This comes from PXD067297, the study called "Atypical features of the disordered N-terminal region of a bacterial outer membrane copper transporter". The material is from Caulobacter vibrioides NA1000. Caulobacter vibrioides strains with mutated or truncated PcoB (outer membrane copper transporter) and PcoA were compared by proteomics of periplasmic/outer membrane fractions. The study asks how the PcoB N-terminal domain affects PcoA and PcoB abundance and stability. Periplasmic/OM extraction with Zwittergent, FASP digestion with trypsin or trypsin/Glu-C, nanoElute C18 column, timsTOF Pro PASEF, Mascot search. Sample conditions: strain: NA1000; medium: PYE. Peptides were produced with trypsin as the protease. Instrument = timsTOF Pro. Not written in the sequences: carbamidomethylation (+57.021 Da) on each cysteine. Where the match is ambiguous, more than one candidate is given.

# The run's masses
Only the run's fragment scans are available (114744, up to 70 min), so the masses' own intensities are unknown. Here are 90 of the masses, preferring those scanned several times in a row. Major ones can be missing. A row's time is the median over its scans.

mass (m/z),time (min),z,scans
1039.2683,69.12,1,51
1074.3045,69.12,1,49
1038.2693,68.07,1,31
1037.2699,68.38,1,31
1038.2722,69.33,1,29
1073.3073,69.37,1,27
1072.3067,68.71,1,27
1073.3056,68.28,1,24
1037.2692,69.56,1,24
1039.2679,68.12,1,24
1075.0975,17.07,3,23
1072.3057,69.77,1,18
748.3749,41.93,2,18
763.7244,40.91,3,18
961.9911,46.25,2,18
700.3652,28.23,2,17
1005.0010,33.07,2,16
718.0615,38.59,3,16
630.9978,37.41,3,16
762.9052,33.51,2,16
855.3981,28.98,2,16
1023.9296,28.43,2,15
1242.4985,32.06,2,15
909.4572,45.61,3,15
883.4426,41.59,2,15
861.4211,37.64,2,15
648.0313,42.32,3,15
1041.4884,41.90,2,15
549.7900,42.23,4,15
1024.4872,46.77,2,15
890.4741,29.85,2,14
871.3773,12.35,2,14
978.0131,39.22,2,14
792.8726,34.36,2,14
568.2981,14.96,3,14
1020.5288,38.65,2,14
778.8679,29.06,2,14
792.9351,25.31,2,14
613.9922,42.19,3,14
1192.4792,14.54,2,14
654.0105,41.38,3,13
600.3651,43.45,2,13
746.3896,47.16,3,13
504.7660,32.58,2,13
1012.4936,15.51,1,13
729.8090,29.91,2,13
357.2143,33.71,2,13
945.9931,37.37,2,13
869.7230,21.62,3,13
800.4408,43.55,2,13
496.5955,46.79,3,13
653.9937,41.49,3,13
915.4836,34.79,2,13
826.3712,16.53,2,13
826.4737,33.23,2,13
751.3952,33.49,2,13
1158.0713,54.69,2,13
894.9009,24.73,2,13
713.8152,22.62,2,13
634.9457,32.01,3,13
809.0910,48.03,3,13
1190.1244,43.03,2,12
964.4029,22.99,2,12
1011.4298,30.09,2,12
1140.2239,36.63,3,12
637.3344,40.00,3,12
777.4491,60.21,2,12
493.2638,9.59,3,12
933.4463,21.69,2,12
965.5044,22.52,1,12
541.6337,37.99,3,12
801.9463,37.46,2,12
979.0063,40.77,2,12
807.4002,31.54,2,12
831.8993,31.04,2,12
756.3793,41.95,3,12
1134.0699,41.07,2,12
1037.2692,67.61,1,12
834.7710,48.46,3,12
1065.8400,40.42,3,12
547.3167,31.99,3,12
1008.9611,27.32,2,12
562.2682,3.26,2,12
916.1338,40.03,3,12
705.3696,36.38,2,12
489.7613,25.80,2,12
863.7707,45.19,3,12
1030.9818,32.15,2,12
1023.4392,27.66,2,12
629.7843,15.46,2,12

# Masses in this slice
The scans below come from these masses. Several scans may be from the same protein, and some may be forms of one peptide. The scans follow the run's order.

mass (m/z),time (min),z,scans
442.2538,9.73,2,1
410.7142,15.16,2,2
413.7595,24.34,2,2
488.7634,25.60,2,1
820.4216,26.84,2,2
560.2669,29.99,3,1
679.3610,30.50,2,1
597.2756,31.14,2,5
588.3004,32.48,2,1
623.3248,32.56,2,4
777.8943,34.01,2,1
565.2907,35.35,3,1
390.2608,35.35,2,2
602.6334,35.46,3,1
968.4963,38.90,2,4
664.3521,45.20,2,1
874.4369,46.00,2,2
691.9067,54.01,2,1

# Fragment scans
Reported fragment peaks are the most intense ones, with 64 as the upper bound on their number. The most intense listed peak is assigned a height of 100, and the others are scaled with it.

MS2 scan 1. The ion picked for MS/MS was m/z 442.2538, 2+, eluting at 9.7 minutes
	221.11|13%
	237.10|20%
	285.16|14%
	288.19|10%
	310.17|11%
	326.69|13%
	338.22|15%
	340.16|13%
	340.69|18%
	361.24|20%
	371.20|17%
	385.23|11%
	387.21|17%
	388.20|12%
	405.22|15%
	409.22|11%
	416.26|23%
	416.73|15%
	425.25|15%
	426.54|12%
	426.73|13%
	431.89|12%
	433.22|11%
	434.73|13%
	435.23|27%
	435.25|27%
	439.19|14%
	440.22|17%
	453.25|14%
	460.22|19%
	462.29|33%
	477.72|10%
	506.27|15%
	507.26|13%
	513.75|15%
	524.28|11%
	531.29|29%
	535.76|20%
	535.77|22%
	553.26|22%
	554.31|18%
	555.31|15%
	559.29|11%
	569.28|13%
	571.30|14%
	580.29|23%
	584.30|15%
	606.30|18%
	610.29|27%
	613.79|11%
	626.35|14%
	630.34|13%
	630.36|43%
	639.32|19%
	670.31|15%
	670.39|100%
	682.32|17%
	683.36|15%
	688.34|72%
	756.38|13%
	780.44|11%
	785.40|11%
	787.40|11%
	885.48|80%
Proposed peptide: NVAHTTLK (secure, 99%)
Source protein: Haloalkane dehalogenase (dhmA, B8H3S9)
Peak identities: 670.39 -> y6 | 462.29 -> y4 | 361.24 -> y3 | 606.30 -> b6-H2O | 285.16 -> b3 | 326.69 -> y6-H2O++ | 385.23 -> y7++

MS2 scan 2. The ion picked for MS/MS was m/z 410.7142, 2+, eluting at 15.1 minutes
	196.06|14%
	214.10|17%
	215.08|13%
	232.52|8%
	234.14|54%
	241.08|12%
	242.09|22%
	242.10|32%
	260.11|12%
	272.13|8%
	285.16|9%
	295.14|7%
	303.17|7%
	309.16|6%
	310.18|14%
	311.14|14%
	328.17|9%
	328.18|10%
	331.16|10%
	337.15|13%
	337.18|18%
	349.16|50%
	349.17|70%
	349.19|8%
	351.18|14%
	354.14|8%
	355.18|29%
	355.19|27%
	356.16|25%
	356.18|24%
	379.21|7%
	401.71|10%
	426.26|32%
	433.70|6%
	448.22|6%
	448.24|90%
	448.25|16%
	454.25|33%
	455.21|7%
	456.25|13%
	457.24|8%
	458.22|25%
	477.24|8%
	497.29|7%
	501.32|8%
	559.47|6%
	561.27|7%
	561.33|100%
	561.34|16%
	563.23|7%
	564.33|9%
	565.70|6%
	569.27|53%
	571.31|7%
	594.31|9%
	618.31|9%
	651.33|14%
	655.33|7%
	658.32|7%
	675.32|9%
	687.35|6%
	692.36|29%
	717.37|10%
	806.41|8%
Proposed peptide: QMIVDSK (secure, 99%)
Source protein: Nitropropane dioxygenase/trans-enoyl-CoA reductase family protein (CCNA_02457, A0A0H3CC55)
Peak identities: 561.33 -> y5 | 448.24 -> y4 | 349.17 -> y3 | 234.14 -> y2 | 569.27 -> b5-H2O | 454.25 -> b4-H2O | 242.10 -> b2-H2O | 692.36 -> y6 | 355.18 -> b3-H2O | 356.16 -> b3-NH3 | 260.11 -> b2 | 331.16 -> y3-H2O | 401.71 -> precursor-H2O++

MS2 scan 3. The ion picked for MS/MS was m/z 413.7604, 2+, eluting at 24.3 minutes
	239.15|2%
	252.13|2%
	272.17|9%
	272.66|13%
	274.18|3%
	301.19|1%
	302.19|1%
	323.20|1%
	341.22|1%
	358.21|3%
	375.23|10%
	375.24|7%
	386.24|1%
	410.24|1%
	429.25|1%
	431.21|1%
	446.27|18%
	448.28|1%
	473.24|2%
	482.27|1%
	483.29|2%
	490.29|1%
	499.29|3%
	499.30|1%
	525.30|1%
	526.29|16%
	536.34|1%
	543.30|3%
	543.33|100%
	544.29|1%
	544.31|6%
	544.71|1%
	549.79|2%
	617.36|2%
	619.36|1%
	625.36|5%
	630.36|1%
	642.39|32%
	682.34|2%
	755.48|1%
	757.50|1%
Proposed peptide: ALVPATVR (secure, 99%)
Source protein: DUF1232 domain-containing protein (CCNA_00122, A0A0H3C3T9)
Peak identities: 543.33 -> y5 | 642.39 -> y6 | 446.27 -> y4 | 526.29 -> y5-NH3 | 375.23 -> y3 | 272.17 -> y5++ | 625.36 -> y6-NH3 | 358.21 -> y3-NH3 | 274.18 -> y2 | 429.25 -> y4-NH3 | 755.48 -> y7

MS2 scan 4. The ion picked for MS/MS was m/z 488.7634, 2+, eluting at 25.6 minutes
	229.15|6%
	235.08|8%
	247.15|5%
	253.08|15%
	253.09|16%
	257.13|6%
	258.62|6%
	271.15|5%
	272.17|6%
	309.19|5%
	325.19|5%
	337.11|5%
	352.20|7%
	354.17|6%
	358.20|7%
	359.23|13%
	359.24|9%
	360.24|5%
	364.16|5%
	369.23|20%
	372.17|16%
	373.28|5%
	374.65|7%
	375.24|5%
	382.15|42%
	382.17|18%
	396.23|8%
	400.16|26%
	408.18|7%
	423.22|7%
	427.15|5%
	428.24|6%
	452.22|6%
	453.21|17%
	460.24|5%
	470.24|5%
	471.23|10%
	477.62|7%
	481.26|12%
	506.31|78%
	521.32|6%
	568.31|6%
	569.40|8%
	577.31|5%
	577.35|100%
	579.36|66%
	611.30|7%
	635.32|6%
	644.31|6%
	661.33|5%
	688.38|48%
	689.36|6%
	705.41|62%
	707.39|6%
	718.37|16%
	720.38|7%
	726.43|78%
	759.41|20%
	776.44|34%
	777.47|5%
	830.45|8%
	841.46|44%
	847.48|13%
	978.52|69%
Proposed peptide: EAAQAFLAR (secure, 99%)
Source protein: DUF1232 domain-containing protein (CCNA_00122, A0A0H3C3T9)
Peak identities: 577.35 -> y5 | 506.31 -> y4 | 705.41 -> y6 | 688.38 -> y6-NH3 | 776.44 -> y7 | 759.41 -> y7-NH3 | 382.17 -> b4-H2O | 453.21 -> b5-H2O | 847.48 -> y8 | 359.24 -> y3 | 830.45 -> y8-NH3
Further peaks fit a co-eluting peptide: HDFPLPPR/2 at m/z 489.76, with 369.23 -> y3 | 579.36 -> y5 | 726.43 -> y6 | 841.46 -> y7

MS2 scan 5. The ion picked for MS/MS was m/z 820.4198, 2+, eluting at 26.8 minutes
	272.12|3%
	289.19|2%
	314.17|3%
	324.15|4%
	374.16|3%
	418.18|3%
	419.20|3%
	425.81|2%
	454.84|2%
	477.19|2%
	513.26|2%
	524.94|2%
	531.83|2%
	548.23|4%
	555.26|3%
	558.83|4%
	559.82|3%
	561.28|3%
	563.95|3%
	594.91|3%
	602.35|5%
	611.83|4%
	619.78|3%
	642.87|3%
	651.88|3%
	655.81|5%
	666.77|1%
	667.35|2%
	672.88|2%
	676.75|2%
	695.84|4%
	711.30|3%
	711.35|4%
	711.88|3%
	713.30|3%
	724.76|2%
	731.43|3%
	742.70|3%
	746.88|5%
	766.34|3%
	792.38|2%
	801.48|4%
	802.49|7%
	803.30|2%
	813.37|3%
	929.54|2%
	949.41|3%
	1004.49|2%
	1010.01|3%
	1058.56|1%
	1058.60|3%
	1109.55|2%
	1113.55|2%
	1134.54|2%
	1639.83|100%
Proposed peptide: FAAEYEQAKAELAAK (secure, 99%)
Source protein: Nitropropane dioxygenase/trans-enoyl-CoA reductase family protein (CCNA_02457, A0A0H3CC55)
Peak identities: 1639.83 -> precursor | 746.88 -> y14++ | 602.35 -> y6 | 711.35 -> y13++ | 801.48 -> y8 | 619.78 -> b11++ | 419.20 -> b4 | 1058.60 -> y10 | 555.26 -> b10++ | 711.30 -> b6 | 667.35 -> y12-NH3++ | 289.19 -> y3 | 929.54 -> y9

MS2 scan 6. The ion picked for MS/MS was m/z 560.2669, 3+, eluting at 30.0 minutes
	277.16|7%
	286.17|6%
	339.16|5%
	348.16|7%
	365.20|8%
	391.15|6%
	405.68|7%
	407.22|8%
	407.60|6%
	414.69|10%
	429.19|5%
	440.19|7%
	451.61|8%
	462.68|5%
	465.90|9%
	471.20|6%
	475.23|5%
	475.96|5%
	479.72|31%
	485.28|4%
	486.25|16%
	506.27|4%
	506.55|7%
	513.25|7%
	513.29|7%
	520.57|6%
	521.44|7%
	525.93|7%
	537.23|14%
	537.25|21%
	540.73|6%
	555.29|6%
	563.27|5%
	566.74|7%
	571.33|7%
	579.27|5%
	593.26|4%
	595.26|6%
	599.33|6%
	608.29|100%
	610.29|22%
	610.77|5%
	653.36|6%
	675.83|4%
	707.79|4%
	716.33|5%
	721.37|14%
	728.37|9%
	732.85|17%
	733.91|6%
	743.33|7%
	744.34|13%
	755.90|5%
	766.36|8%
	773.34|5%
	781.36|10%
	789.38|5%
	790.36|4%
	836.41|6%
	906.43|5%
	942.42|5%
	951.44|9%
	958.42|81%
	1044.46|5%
Proposed peptide: TNNRLEDDIAMCVK (secure, 99%)
Source protein: Nitropropane dioxygenase/trans-enoyl-CoA reductase family protein (CCNA_02457, A0A0H3CC55)
Peak identities: 608.29 -> y5 | 958.42 -> b8 | 479.72 -> b8++ | 537.25 -> y4 | 486.25 -> b4 | 721.37 -> y6 | 728.37 -> b6 | 951.44 -> y8 | 571.33 -> a5 | 471.20 -> b8-NH3++ | 836.41 -> y7 | 540.73 -> y9++ | 391.15 -> internal-MCV | 599.33 -> b5 | 789.38 -> y13++ | 563.27 -> b10-NH3++

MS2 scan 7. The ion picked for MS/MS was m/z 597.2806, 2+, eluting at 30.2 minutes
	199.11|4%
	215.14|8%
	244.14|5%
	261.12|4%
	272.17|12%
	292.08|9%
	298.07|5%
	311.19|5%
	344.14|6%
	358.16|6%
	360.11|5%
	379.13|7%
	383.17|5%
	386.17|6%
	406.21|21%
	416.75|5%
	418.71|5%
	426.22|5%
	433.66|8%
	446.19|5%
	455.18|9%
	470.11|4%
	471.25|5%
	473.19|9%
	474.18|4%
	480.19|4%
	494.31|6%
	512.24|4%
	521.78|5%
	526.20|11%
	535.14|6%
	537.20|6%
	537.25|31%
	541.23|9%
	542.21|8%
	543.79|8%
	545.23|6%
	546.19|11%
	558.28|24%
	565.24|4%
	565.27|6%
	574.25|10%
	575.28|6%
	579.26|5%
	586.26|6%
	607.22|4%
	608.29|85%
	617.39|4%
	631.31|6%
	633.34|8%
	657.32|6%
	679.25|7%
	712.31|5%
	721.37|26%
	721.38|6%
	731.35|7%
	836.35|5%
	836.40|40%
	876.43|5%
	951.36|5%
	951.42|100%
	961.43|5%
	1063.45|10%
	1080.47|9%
Relative to scan 6, this peptide measures about 485.23 Da lighter. Recurring here: scan 6's y4, y5, y6, y7 and y8. Shifted by that mass: scan 6's b8 to 473.19 (b4 here).
Proposed peptide: LEDDIAMCVK (secure, 99%)
Source protein: Nitropropane dioxygenase/trans-enoyl-CoA reductase family protein (CCNA_02457, A0A0H3CC55)
Peak identities: 951.42 -> y8 | 608.29 -> y5 | 836.40 -> y7 | 537.25 -> y4 | 721.37 -> y6 | 558.28 -> a5 | 406.21 -> y3 | 1063.45 -> y9-NH3 | 455.18 -> b4-H2O | 473.19 -> b4 | 1080.47 -> y9 | 215.14 -> a2 | 586.26 -> b5 | 657.32 -> b6 | 358.16 -> b3 | 344.14 -> internal-DDI | 418.71 -> y7++

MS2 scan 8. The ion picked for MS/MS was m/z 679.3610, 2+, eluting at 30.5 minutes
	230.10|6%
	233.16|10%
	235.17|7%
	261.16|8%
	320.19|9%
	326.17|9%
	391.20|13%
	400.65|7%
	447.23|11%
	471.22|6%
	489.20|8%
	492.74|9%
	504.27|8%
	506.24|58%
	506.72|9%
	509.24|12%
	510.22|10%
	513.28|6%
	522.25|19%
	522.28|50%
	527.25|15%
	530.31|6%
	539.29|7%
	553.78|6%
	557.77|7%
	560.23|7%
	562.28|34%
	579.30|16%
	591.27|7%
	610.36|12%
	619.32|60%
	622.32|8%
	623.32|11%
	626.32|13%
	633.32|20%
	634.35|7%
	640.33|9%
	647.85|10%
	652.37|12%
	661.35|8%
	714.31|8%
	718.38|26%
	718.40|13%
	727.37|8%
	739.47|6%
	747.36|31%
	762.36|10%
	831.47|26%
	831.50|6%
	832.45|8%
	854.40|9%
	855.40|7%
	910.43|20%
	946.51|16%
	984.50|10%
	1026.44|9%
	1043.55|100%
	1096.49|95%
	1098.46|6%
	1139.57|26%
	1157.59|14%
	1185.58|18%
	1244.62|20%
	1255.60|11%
Proposed peptide: ISNPDLVIAQCK (secure, 99%)
Source protein: Nitropropane dioxygenase/trans-enoyl-CoA reductase family protein (CCNA_02457, A0A0H3CC55)
Peak identities: 1043.55 -> y9 | 619.32 -> y5 | 506.24 -> y4 | 522.28 -> y9++ | 718.38 -> y6 | 831.47 -> y7 | 1139.57 -> y10-H2O | 1244.62 -> y11 | 579.30 -> y10++ | 946.51 -> y8 | 527.25 -> b5 | 1157.59 -> y10 | 509.24 -> b5-H2O | 510.22 -> b5-NH3 | 640.33 -> b6 | 489.20 -> y4-NH3 | 622.32 -> b6-H2O | 513.28 -> y9-H2O++

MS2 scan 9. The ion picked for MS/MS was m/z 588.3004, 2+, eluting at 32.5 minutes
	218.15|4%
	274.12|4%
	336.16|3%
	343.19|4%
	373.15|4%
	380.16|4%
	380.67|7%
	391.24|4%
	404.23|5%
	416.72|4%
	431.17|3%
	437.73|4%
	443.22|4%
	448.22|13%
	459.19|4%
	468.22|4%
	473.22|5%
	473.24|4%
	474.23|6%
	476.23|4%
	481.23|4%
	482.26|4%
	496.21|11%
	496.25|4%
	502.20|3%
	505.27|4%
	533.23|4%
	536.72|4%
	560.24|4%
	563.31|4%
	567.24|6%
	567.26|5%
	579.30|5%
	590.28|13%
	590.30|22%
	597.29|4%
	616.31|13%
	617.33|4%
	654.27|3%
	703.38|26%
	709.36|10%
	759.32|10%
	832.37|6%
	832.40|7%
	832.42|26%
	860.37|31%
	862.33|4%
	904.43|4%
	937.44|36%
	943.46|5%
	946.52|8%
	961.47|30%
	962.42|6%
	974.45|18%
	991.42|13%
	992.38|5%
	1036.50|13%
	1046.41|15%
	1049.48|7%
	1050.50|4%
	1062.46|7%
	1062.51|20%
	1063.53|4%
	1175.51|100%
Proposed peptide: ITEELAAWDK (secure, 99%)
Source protein: Nitropropane dioxygenase/trans-enoyl-CoA reductase family protein (CCNA_02457, A0A0H3CC55)
Peak identities: 961.47 -> y8 | 832.42 -> y7 | 703.38 -> y6 | 590.30 -> y5 | 1062.51 -> y9 | 448.22 -> y3 | 943.46 -> y8-H2O | 579.30 -> precursor-H2O++ | 473.22 -> b4 | 416.72 -> y7++ | 443.22 -> internal-EELA | 343.19 -> y6-H2O++ | 481.23 -> y8++

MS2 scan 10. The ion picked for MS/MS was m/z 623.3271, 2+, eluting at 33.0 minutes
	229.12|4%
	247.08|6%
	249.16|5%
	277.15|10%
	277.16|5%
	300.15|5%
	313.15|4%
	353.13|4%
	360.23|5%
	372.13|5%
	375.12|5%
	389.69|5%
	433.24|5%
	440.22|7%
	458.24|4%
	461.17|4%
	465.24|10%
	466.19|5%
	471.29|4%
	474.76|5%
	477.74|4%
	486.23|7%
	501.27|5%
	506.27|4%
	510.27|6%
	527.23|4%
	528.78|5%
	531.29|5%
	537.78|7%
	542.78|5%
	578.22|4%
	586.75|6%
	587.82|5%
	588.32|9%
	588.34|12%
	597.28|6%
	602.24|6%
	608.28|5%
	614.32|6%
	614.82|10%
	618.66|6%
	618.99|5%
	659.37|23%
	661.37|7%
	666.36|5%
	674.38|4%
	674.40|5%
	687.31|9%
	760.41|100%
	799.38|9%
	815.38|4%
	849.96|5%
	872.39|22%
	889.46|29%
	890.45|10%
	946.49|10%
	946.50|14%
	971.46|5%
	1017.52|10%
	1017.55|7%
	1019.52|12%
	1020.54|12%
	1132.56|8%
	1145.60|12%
Proposed peptide: unidentified

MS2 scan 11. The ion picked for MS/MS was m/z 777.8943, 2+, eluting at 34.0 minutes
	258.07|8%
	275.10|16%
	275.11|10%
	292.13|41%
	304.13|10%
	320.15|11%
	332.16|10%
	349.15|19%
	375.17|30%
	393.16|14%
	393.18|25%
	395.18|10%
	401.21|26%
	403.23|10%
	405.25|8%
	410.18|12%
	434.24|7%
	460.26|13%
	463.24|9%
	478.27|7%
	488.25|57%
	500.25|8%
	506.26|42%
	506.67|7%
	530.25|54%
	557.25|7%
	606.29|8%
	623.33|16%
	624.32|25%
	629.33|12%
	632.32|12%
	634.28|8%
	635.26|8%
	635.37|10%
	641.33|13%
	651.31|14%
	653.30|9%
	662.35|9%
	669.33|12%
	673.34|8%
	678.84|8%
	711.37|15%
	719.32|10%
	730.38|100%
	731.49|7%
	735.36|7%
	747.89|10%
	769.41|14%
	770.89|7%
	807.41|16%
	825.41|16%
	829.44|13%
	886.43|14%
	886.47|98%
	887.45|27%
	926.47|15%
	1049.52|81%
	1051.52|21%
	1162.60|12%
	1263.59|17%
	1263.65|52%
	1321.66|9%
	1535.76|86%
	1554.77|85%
Proposed peptide: YQTLYGVTVEPER (secure, 99%)
Source protein: Aminotransferase (CCNA_02539, A0A0H3CCD5)
Peak identities: 730.38 -> y6 | 886.47 -> y8 | 1554.77 -> precursor | 1049.52 -> y9 | 488.25 -> b4-H2O | 530.25 -> y4 | 1263.65 -> y11 | 506.26 -> b4 | 292.13 -> b2 | 375.17 -> b3-H2O | 401.21 -> y3 | 393.18 -> b3 | 275.10 -> b2-NH3 | 825.41 -> b7 | 807.41 -> b7-H2O | 623.33 -> y11-H2O++ | 926.47 -> b8 | 651.31 -> b5-H2O | 829.44 -> y7 | 641.33 -> a5 | 629.33 -> y5 | 669.33 -> b5 | 1162.60 -> y10 | 478.27 -> a4

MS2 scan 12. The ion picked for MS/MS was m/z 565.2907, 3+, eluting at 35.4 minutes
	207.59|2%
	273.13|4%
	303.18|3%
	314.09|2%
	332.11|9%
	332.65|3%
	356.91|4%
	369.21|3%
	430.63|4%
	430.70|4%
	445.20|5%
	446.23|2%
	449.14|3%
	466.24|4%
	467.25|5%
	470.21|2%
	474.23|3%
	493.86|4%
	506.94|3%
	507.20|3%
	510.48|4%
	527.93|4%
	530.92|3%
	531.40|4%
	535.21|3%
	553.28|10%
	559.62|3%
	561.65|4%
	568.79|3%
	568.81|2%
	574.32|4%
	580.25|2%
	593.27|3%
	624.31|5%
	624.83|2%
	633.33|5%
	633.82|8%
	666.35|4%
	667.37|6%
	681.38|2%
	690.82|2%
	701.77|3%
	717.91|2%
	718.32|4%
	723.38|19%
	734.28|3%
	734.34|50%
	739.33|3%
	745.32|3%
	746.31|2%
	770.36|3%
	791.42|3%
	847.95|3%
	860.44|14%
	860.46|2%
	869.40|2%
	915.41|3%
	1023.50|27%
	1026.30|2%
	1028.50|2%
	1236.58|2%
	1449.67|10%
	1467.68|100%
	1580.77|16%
Proposed peptide: IISDEIYHGLSYAGR (secure, 99%)
Source protein: Aminotransferase (CCNA_02539, A0A0H3CCD5)
Peak identities: 1467.68 -> y13 | 734.34 -> y13++ | 1023.50 -> y9 | 723.38 -> y7 | 1580.77 -> y14 | 860.44 -> y8 | 1449.67 -> y13-H2O | 553.28 -> y5 | 332.11 -> internal-SDE | 624.31 -> y11-H2O++ | 466.24 -> y4 | 666.35 -> y6 | 568.79 -> y10++ | 559.62 -> precursor-NH3+++ | 303.18 -> y3 | 690.82 -> y12++ | 1028.50 -> b9

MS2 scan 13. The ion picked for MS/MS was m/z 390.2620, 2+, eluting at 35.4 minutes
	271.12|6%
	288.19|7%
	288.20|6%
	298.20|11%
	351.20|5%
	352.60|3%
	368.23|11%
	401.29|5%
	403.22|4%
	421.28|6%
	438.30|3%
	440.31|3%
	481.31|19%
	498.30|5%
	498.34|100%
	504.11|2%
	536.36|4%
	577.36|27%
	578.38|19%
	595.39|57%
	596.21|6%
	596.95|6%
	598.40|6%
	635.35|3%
Proposed peptide: ALPPILR (probable, 95%)
Source protein: Nitropropane dioxygenase/trans-enoyl-CoA reductase family protein (CCNA_02457, A0A0H3CC55)
Peak identities: 498.34 -> y4 | 595.39 -> y5 | 578.38 -> y5-NH3 | 481.31 -> y4-NH3 | 298.20 -> y5++ | 288.20 -> y2 | 421.28 -> internal-LPPI | 401.29 -> y3

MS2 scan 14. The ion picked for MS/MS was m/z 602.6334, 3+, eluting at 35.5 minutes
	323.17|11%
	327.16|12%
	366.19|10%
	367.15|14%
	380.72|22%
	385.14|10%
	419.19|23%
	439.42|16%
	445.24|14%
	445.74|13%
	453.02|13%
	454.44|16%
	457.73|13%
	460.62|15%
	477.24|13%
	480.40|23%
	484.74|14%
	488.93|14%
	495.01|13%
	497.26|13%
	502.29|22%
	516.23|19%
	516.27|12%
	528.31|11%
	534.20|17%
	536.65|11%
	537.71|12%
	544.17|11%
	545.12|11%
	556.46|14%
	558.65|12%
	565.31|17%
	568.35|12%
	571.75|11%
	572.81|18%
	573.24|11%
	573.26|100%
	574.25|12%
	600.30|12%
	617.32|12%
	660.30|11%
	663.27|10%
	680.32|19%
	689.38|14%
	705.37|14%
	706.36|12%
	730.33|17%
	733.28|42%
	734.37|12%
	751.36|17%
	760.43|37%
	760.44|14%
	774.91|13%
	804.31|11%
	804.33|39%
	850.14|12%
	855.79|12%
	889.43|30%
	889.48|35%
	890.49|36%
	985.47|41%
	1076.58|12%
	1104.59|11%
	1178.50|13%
Proposed peptide: ALHLEPVEIACGPEDR (probable, 90%)
Source protein: Aminotransferase (CCNA_02539, A0A0H3CCD5)
Peak identities: 573.26 -> y5 | 733.28 -> y6 | 804.33 -> y7 | 760.43 -> b7 | 890.49 -> b8 iso1 | 889.48 -> b8 | 419.19 -> y3 | 380.72 -> b7++ | 516.23 -> y4 | 367.15 -> y6++ | 445.24 -> b8++ | 477.24 -> internal-HLEP | 617.32 -> b11++ | 528.31 -> b10-H2O++

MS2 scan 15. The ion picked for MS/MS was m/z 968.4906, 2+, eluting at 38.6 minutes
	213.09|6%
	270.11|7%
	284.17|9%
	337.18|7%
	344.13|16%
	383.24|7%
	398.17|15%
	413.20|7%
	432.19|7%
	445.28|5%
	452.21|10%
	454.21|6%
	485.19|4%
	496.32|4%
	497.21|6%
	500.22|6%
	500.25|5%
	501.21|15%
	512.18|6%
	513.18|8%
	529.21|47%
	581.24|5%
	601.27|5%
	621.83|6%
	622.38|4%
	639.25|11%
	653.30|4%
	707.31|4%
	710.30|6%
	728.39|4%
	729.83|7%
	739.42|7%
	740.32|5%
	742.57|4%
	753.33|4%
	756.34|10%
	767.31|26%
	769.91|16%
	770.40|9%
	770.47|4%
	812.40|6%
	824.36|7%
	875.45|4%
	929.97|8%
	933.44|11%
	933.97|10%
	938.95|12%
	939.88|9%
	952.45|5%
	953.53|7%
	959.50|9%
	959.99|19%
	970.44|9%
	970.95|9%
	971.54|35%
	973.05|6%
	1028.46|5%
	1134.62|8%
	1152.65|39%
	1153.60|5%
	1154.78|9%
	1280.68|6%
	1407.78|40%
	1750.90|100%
Proposed peptide: ANPDMPSAPFAVNQIVHK (probable, 90%)
Source protein: Nitropropane dioxygenase/trans-enoyl-CoA reductase family protein (CCNA_02457, A0A0H3CC55)
Peak identities: 1750.90 -> y16 | 529.21 -> b5 | 1407.78 -> y13 | 1152.65 -> y10 | 767.31 -> b8-NH3 | 959.99 -> precursor-NH3++ | 769.91 -> y14++ | 344.13 -> internal-PDM | 398.17 -> b4 | 501.21 -> a5 | 959.50 -> precursor-H2O++ | 383.24 -> y3 | 213.09 -> internal-PD | 512.18 -> b5-NH3 | 1028.46 -> b10 | 496.32 -> y4

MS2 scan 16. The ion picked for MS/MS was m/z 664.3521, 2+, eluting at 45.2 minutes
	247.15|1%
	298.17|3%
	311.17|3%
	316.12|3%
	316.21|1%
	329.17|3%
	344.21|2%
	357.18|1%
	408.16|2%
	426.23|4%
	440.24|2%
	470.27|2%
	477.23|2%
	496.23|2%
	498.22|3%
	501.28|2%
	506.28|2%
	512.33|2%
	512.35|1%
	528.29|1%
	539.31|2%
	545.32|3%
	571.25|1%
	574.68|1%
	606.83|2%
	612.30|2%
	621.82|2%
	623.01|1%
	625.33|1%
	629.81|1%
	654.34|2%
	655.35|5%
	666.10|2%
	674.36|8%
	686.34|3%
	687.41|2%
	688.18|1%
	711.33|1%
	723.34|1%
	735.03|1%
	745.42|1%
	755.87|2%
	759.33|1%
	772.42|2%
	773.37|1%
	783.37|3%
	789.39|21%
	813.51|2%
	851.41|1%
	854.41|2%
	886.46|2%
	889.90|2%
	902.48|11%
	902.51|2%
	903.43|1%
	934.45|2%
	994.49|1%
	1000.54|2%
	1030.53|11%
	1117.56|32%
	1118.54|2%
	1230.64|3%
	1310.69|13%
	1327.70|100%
Proposed peptide: PLSQLDEWLAR (secure, 99%)
Source protein: Nitropropane dioxygenase/trans-enoyl-CoA reductase family protein (CCNA_02457, A0A0H3CC55)
Peak identities: 1327.70 -> precursor | 1117.56 -> y9 | 789.39 -> y6 | 1030.53 -> y8 | 902.48 -> y7 | 674.36 -> y5 | 655.35 -> precursor-H2O++ | 426.23 -> b4 | 545.32 -> y4 | 329.17 -> y5-NH3++ | 1230.64 -> y10 | 298.17 -> b3 | 539.31 -> b5 | 606.83 -> y10-H2O++ | 654.34 -> b6 | 528.29 -> y4-NH3

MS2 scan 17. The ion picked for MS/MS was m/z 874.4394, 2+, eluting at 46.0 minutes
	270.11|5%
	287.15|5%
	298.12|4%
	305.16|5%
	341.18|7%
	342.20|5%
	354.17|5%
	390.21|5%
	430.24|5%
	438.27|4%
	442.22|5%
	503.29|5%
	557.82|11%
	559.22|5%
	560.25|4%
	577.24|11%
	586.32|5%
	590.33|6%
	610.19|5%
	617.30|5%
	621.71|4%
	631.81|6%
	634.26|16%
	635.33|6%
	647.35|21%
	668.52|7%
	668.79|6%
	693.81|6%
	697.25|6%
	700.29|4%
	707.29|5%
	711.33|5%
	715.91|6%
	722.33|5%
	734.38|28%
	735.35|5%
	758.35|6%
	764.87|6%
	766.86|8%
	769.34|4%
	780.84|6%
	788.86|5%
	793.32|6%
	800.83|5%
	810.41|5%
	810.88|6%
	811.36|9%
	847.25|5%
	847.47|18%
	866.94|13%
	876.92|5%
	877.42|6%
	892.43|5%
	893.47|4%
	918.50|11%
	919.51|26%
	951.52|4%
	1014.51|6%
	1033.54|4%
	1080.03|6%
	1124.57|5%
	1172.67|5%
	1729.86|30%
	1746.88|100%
Proposed peptide: QWFDGPVALSGSIASGR (secure, 99%)
Source protein: Nitropropane dioxygenase/trans-enoyl-CoA reductase family protein (CCNA_02457, A0A0H3CC55)
Peak identities: 734.38 -> y8 | 647.35 -> y7 | 847.47 -> y9 | 634.26 -> b5 | 557.82 -> y12++ | 577.24 -> b4 | 918.50 -> y10 | 1014.51 -> b9 | 590.33 -> y6 | 635.33 -> y14-NH3++ | 390.21 -> y4 | 287.15 -> a2 | 810.41 -> y16++ | 503.29 -> y5 | 586.32 -> y13++ | 270.11 -> internal-DGP | 559.22 -> b4-H2O | 298.12 -> b2-NH3

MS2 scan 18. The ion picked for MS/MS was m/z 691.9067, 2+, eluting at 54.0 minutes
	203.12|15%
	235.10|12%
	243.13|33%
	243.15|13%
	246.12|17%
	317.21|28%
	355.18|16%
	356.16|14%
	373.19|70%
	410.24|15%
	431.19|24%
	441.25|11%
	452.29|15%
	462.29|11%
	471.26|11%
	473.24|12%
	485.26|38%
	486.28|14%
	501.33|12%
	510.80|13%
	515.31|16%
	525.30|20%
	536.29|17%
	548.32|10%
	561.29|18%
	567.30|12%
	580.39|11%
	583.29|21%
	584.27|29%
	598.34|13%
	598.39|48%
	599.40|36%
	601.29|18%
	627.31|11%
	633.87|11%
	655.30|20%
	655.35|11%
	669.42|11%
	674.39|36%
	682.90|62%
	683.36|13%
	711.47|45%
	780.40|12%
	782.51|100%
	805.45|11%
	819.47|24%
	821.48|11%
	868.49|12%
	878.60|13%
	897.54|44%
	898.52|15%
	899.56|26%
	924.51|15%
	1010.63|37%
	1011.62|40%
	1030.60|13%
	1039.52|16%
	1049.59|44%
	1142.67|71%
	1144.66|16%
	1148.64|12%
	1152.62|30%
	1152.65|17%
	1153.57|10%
Proposed peptide: QLMLDALPALGLK (secure, 99%)
Source protein: Aminotransferase (CCNA_02539, A0A0H3CCD5)
Peak identities: 782.51 -> y8 | 373.19 -> b3 | 682.90 -> precursor-H2O++ | 598.39 -> y6 | 711.47 -> y7 | 897.54 -> y9 | 1049.59 -> b10-NH3 | 1011.62 -> y10 iso1 | 1010.63 -> y10 | 584.27 -> b5-NH3 | 317.21 -> y3 | 583.29 -> b5-H2O | 655.30 -> b6-NH3 | 601.29 -> b5 | 355.18 -> b3-H2O | 452.29 -> internal-PALGL | 356.16 -> b3-NH3 | 486.28 -> b4 | 501.33 -> y5 | 473.24 -> internal-LMLD

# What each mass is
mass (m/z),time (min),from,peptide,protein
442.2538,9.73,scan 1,NVAHTTLK,dhmA
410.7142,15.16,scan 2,QMIVDSK,Nitropropane dioxygenase/trans-enoyl-CoA reductase family protein (A0A0H3CC55)
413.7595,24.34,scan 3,ALVPATVR,DUF1232 domain-containing protein (A0A0H3C3T9)
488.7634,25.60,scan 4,EAAQAFLAR,DUF1232 domain-containing protein (A0A0H3C3T9)
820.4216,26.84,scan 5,FAAEYEQAKAELAAK,Nitropropane dioxygenase/trans-enoyl-CoA reductase family protein (A0A0H3CC55)
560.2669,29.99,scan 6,TNNRLEDDIAMCVK,Nitropropane dioxygenase/trans-enoyl-CoA reductase family protein (A0A0H3CC55)
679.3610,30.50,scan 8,ISNPDLVIAQCK,Nitropropane dioxygenase/trans-enoyl-CoA reductase family protein (A0A0H3CC55)
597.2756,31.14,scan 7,LEDDIAMCVK,Nitropropane dioxygenase/trans-enoyl-CoA reductase family protein (A0A0H3CC55)
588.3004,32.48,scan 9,ITEELAAWDK,Nitropropane dioxygenase/trans-enoyl-CoA reductase family protein (A0A0H3CC55)
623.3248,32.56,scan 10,unlabelled,-
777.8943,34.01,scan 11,YQTLYGVTVEPER,Aminotransferase (A0A0H3CCD5)
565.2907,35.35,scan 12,IISDEIYHGLSYAGR,Aminotransferase (A0A0H3CCD5)
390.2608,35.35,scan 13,ALPPILR,Nitropropane dioxygenase/trans-enoyl-CoA reductase family protein (A0A0H3CC55)
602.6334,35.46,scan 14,ALHLEPVEIACGPEDR,Aminotransferase (A0A0H3CCD5)
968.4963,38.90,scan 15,ANPDMPSAPFAVNQIVHK,Nitropropane dioxygenase/trans-enoyl-CoA reductase family protein (A0A0H3CC55)
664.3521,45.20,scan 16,PLSQLDEWLAR,Nitropropane dioxygenase/trans-enoyl-CoA reductase family protein (A0A0H3CC55)
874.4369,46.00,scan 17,QWFDGPVALSGSIASGR,Nitropropane dioxygenase/trans-enoyl-CoA reductase family protein (A0A0H3CC55)
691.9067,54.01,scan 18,QLMLDALPALGLK,Aminotransferase (A0A0H3CCD5)

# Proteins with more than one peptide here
- Scans 2, 5, 6, 7, 8, 9, 13, 15, 16 and 17: 10 peptides of Nitropropane dioxygenase/trans-enoyl-CoA reductase family protein (CCNA_02457, A0A0H3CC55). These scans cover residues 2-8, 23-34, 48-100, 173-189, 222-228 and 307-321 of its 335 residues.
- Scans 3 and 4: 2 peptides of DUF1232 domain-containing protein (CCNA_00122, A0A0H3C3T9). These scans cover residues 22-29 and 123-131 of its 136 residues.
- Scans 11, 12, 14 and 18: 4 peptides of Aminotransferase (CCNA_02539, A0A0H3CCD5). These scans cover residues 72-84, 125-140, 190-204 and 287-299 of its 381 residues.